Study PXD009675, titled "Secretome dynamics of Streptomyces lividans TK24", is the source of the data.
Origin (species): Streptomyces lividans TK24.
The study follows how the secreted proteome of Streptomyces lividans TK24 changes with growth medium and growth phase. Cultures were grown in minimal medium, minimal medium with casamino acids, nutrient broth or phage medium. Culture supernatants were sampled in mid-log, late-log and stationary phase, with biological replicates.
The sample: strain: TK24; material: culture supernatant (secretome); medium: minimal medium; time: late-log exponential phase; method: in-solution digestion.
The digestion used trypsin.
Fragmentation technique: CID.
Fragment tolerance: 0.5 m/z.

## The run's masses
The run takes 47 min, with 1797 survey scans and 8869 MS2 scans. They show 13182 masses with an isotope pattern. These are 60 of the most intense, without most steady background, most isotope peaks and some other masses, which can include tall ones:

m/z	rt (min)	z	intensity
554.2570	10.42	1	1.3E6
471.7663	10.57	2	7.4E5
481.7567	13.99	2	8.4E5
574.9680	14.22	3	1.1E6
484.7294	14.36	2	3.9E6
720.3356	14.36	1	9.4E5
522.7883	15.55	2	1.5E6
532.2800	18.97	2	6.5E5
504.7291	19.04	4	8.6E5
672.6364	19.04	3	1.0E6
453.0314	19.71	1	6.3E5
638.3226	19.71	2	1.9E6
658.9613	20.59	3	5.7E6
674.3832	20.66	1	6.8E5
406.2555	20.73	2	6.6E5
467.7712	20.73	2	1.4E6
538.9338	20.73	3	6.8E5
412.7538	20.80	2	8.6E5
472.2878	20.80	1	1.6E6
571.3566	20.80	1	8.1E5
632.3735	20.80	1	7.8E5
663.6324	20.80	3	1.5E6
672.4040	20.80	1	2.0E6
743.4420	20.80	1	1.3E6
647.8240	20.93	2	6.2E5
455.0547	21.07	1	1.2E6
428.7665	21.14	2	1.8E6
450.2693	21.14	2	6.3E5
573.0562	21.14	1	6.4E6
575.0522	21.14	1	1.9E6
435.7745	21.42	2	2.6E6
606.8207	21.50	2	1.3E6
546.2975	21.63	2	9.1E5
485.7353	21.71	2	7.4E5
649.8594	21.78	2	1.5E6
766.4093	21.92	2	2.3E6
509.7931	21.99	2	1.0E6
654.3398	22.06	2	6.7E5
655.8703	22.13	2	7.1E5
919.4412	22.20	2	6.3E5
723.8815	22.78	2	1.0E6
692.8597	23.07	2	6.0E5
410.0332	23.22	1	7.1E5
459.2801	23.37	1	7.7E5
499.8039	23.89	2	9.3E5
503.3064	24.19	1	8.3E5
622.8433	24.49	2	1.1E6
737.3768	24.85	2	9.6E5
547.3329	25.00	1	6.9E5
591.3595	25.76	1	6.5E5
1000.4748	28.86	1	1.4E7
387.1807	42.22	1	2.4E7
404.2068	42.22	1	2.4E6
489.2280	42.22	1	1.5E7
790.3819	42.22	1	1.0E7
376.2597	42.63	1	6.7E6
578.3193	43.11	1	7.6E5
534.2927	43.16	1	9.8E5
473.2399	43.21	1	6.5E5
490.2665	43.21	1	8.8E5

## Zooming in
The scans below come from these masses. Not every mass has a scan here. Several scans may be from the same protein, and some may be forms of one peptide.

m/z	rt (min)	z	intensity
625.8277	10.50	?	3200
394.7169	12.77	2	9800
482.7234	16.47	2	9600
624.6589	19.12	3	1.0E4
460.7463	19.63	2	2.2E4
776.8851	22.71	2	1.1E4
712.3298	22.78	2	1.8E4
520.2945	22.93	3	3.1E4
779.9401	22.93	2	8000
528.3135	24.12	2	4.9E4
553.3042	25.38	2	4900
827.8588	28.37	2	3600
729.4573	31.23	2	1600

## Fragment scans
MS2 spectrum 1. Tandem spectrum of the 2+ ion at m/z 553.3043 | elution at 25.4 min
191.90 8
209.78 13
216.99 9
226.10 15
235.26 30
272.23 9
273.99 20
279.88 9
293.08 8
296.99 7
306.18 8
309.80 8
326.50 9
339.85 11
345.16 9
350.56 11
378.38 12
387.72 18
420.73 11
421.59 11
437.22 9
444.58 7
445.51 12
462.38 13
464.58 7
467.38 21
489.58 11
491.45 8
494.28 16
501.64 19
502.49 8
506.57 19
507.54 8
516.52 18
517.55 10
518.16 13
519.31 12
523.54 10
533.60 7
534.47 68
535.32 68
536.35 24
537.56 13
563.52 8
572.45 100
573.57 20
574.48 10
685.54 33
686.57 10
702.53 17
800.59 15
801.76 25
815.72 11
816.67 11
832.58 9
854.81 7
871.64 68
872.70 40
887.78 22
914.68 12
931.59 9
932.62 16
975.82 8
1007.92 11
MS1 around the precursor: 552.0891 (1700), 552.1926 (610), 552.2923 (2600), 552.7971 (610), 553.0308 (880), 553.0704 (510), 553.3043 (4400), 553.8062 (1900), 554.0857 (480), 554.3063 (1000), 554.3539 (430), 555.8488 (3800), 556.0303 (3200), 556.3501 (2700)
Peptide: AYADIANLVR [0.99]
From: S-adenosylmethionine synthase (metK, A0ABN4E089)
Labelled peaks: 572.45 y_5, 534.47 b_5, 871.64 y_8, 872.70 y_8 iso1, 685.54 y_6, 235.26 b_2, 573.57 y_5 iso1, 702.53 b_7-NH3, 800.59 y_7, 914.68 b_9-NH3, 686.57 y_6 iso1, 931.59 b_9, 832.58 b_8, 306.18 b_3

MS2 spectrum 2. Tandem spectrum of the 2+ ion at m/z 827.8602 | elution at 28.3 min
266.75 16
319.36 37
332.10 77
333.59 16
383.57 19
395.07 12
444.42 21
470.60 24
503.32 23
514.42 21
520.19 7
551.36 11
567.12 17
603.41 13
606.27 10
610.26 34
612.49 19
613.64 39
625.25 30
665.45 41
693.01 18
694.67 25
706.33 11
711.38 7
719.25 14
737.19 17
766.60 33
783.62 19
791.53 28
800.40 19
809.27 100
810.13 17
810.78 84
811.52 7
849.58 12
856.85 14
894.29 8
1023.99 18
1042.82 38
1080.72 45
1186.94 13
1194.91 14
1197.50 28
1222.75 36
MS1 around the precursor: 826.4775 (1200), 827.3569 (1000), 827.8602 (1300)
Peptide: no reliable match

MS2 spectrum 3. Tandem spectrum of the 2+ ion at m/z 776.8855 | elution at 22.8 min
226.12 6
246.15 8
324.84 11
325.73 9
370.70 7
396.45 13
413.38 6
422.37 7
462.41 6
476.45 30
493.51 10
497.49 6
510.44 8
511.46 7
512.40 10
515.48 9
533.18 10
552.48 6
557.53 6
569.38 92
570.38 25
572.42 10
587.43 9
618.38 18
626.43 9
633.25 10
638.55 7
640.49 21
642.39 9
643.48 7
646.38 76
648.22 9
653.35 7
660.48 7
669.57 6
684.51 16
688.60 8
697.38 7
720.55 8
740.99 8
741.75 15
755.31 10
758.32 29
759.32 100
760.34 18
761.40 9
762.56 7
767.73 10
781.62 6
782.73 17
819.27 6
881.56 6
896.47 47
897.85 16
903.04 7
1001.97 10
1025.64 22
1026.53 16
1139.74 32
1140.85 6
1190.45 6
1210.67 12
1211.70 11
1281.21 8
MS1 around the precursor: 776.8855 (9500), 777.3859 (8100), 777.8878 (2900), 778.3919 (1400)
Peptide: EAAAANEDPDPLLAR [0.99]
From: Phosphoenolpyruvate carboxylase (ppc, A0ABM5R4Y4)
Labelled peaks: 569.38 y_5, 896.47 y_8, 1139.74 y_10, 570.38 y_5 iso1, 1025.64 y_9, 1026.53 y_9 iso1, 684.51 y_6, 396.45 b_5-H2O, 1210.67 y_11, 1211.70 y_11 iso1, 755.31 b_8-NH3, 246.15 y_2, 510.44 b_6-H2O, 781.62 y_7, 552.48 y_5-NH3, 1140.85 y_10 iso1

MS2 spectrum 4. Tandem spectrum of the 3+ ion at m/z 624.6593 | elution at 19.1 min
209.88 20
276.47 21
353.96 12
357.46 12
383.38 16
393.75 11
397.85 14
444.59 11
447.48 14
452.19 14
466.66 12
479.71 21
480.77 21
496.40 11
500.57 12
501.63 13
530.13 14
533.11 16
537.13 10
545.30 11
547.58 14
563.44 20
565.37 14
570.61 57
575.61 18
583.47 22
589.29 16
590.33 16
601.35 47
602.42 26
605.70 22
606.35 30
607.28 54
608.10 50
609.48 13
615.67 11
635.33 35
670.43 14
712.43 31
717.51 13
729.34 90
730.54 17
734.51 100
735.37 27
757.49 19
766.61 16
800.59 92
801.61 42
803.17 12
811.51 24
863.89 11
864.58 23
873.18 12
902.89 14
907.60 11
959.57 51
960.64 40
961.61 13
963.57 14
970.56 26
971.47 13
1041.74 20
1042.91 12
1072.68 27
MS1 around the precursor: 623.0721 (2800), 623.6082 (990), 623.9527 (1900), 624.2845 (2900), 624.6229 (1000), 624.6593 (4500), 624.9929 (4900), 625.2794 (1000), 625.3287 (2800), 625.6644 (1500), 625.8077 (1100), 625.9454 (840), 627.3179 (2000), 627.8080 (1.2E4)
Peptide: KGQTGYVPAGIAQTSHEK [0.99]
From: cytochrome-c oxidase (ctaC, A0ABN4DY47)
Labelled peaks: 734.51 b_7, 800.59 y_7, 729.34 y_6, 959.57 b_10, 601.35 y_5, 801.61 y_7 iso1, 635.33 b_6, 735.37 b_7 iso1, 1072.68 b_11, 970.56 y_9, 1041.74 y_10, 452.19 b_9^2, 971.47 y_9 iso1, 717.51 b_7-NH3, 1042.91 y_10 iso1, 537.13 b_11^2

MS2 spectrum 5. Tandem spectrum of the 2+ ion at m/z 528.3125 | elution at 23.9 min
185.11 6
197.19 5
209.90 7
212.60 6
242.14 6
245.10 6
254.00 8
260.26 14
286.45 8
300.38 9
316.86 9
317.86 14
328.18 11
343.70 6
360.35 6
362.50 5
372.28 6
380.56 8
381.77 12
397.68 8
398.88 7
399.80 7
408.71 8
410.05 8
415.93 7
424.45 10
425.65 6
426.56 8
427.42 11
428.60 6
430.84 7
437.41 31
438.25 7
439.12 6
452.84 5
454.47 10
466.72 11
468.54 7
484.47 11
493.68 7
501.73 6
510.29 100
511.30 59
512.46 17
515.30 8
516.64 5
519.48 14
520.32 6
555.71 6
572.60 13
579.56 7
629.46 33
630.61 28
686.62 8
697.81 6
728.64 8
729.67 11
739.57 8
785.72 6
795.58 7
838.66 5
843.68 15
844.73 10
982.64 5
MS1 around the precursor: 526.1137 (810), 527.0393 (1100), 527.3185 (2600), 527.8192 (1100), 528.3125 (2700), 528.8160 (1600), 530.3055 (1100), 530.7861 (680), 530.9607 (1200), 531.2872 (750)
Peptide: LVDVGAALAAR [0.98]
From: UPFUPF0256-like protein (SLIV_24540, A0ABN4DXK7)
Labelled peaks: 629.46 y_7, 843.68 y_9, 519.48 parent-H2O^2, 572.60 y_6, 427.42 b_4, 484.47 b_5, 328.18 b_3, 844.73 y_9 iso1, 300.38 a_3, 739.57 b_8, 728.64 y_8

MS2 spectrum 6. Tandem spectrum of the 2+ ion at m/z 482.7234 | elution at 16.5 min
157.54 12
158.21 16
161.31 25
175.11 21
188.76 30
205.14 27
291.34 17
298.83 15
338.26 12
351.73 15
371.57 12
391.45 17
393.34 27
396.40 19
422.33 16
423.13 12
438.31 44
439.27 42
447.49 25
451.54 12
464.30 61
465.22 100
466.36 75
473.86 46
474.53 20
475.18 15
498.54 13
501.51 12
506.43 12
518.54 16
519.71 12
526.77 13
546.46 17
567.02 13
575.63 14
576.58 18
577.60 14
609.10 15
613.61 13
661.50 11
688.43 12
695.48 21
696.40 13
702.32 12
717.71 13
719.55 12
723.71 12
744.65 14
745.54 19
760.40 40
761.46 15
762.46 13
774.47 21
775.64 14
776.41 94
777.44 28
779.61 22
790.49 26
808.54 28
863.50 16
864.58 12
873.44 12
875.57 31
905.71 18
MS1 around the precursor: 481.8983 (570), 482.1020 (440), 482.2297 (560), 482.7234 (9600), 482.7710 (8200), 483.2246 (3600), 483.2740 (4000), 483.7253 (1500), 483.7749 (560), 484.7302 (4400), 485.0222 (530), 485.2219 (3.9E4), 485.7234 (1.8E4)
Peptide: TSTVHSFDA [0.99]
From: Aldose 1-epimerase (SLIV_25665, A0ABN4DXI6)
Labelled peaks: 776.41 y_7, 473.86 parent-H2O^2, 438.31 b_8^2, 439.27 y_4, 760.40 b_7, 875.57 b_8, 777.44 y_7 iso1, 205.14 y_2, 863.50 y_8, 761.46 b_7 iso1, 338.26 y_6^2

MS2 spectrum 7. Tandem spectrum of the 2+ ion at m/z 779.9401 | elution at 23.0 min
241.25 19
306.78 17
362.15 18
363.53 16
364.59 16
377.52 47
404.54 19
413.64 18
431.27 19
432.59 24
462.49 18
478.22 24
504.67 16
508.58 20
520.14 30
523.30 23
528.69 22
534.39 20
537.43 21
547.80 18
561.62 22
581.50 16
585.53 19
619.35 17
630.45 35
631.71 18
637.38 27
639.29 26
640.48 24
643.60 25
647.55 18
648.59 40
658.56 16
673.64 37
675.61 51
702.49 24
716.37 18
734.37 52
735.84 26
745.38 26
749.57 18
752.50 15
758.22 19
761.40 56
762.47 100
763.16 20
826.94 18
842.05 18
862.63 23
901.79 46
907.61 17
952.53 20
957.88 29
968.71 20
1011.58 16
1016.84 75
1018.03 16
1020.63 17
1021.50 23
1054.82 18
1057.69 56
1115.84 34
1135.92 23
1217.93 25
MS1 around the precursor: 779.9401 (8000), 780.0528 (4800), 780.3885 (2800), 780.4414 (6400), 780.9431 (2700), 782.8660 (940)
Peptide: VNETVDIIGIKTEK [0.95]
From: Elongation factor Tu (tuf1, A0ABN4DRJ1)
Labelled peaks: 1016.84 y_9, 675.61 y_6, 377.52 y_3, 901.79 y_8, 673.64 y_12^2, 630.45 a_6, 1115.84 y_10, 1054.82 b_10, 1018.03 y_9 iso1, 658.56 b_6 or y_6-NH3

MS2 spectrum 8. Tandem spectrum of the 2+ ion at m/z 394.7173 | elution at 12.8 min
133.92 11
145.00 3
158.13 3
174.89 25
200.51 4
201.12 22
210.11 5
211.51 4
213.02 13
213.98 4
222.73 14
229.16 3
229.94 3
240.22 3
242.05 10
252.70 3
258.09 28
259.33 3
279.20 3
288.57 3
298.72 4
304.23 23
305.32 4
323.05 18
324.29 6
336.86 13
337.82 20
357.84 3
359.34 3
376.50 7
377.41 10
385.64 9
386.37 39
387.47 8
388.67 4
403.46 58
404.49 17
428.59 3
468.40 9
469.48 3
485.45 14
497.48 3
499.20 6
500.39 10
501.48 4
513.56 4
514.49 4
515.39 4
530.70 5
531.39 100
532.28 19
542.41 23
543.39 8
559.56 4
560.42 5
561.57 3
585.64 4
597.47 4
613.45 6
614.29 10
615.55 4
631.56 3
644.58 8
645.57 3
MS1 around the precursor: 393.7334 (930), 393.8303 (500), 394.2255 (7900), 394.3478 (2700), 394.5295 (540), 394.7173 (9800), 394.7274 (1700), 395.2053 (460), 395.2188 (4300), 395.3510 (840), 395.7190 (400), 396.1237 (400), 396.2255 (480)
Peptide: SGLQVER [0.95]
From: Glutamine synthetase (glnA, A0ABN4E6V2)
Labelled peaks: 531.39 y_4, 403.46 y_3, 258.09 b_3, 304.23 y_2, 532.28 y_4 iso1, 323.05 y_5^2, 404.49 y_3 iso1, 485.45 b_5, 614.29 b_6, 468.40 b_5-NH3, 644.58 y_5, 597.47 b_6-NH3, 469.48 b_5-NH3 iso1, 240.22 b_3-H2O, 145.00 b_2, 645.57 y_5 iso1

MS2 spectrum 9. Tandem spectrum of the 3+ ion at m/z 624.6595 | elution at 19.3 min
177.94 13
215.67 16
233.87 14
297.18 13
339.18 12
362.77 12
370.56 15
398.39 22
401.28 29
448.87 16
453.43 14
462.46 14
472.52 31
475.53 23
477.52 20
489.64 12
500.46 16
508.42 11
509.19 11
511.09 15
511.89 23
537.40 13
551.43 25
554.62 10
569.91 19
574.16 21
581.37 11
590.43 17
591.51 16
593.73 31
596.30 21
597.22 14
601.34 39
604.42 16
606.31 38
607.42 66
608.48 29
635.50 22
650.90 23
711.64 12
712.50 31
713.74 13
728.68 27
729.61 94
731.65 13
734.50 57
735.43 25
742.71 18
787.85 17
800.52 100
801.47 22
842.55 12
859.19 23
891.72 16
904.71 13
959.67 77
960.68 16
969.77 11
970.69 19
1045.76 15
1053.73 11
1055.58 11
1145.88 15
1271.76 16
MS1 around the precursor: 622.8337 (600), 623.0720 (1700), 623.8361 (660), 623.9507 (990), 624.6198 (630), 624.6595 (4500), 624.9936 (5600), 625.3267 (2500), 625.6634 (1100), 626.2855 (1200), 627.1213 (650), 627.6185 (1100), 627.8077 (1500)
Same precursor as scan 4 and at about the same time. The peaks in common include scan 4's b_6, b_7, b_10, y_5, y_7 and y_9.
Peptide: KGQTGYVPAGIAQTSHEK [0.99]
From: cytochrome-c oxidase (ctaC, A0ABN4DY47)
Labelled peaks: 800.52 y_7, 729.61 y_14^2 or y_6, 959.67 b_10, 734.50 b_7, 601.34 y_5, 712.50 y_6-NH3, 472.52 b_5, 735.43 b_7 iso1, 398.39 b_4-NH3, 635.50 b_6, 801.47 y_7 iso1, 569.91 y_11^2, 970.69 y_9, 1271.76 b_13, 500.46 y_4, 960.68 b_10 iso1

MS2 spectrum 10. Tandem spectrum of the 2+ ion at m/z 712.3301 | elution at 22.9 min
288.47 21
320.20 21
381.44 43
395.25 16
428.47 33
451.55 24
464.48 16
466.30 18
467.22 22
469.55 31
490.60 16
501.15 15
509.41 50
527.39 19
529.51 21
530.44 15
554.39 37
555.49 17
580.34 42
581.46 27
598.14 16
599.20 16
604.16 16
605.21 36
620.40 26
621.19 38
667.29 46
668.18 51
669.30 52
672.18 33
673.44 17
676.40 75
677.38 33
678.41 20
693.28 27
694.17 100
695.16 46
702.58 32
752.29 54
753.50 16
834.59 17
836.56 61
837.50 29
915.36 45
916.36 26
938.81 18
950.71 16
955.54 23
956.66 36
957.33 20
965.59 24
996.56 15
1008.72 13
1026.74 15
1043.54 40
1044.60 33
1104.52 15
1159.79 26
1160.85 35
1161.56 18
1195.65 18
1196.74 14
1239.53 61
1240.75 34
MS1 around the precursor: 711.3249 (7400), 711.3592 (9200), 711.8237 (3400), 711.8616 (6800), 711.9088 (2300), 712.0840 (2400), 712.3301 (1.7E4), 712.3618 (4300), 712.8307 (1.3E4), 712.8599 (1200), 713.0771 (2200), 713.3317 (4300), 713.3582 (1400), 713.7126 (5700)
Peptide: SPPVQYFDDEAR [0.99]
From: Myo-inositol-1-phosphate synthase GAPDH-like domain-containing protein (SLIV_18770, A0ABN4DUT8)
Labelled peaks: 1239.53 y_10, 752.29 y_6, 509.41 b_5, 915.36 y_7, 1043.54 y_8, 605.21 y_5, 672.18 b_6, 1044.60 y_8 iso1, 620.40 y_10^2, 1161.56 b_10-NH3

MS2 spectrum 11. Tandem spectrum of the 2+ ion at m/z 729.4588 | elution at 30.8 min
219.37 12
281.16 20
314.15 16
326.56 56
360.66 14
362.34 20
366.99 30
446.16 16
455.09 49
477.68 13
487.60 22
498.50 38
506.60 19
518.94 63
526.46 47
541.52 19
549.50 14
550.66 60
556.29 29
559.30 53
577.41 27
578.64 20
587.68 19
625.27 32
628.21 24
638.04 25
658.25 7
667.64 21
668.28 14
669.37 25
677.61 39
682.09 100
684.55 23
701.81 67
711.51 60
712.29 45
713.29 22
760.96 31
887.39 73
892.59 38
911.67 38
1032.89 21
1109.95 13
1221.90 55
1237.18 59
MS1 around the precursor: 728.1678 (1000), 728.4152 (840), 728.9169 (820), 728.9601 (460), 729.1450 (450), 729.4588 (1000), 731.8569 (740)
Peptide: unidentified

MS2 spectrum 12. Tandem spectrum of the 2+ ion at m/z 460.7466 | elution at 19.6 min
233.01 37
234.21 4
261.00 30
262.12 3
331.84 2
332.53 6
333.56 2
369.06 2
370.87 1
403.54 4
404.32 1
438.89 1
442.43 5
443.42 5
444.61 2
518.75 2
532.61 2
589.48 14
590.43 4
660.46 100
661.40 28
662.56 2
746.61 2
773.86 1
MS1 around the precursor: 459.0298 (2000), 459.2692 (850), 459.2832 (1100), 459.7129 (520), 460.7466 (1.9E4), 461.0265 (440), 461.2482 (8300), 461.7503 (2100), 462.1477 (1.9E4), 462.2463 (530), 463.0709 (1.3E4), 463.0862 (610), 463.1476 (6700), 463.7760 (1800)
Peptide: FIAGEVER [0.99]
From: Myo-inositol-1-phosphate synthase GAPDH-like domain-containing protein (SLIV_18770, A0ABN4DUT8)
Labelled peaks: 660.46 y_6, 661.40 y_6 iso1, 589.48 y_5, 332.53 b_3, 590.43 y_5 iso1, 403.54 y_3, 518.75 b_5, 532.61 y_4, 746.61 b_7

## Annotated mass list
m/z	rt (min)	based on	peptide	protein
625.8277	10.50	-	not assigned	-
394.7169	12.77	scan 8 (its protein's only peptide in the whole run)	SGLQVER	glnA (rests on one peptide)
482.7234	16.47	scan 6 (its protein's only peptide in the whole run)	TSTVHSFDA	Aldose 1-epimerase (A0ABN4DXI6) (rests on one peptide)
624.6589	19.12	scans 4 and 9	KGQTGYVPAGIAQTSHEK	ctaC
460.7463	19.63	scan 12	FIAGEVER	Myo-inositol-1-phosphate synthase GAPDH-like domain-containing protein (A0ABN4DUT8)
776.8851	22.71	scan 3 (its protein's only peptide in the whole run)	EAAAANEDPDPLLAR	ppc (rests on one peptide)
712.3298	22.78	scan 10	SPPVQYFDDEAR	Myo-inositol-1-phosphate synthase GAPDH-like domain-containing protein (A0ABN4DUT8)
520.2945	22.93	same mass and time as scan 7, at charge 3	VNETVDIIGIKTEK	tuf1
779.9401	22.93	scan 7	VNETVDIIGIKTEK	tuf1
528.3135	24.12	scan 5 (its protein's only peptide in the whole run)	LVDVGAALAAR	UPFUPF0256-like protein (A0ABN4DXK7) (rests on one peptide)
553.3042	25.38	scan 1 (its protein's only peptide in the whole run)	AYADIANLVR	metK (rests on one peptide)
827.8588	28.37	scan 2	not assigned	-
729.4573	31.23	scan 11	not assigned	-

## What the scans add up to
- Scans 10 and 12: 2 peptides of Myo-inositol-1-phosphate synthase GAPDH-like domain-containing protein (SLIV_18770, A0ABN4DUT8). These scans cover residues 336-347 and 353-360 of its 360 residues.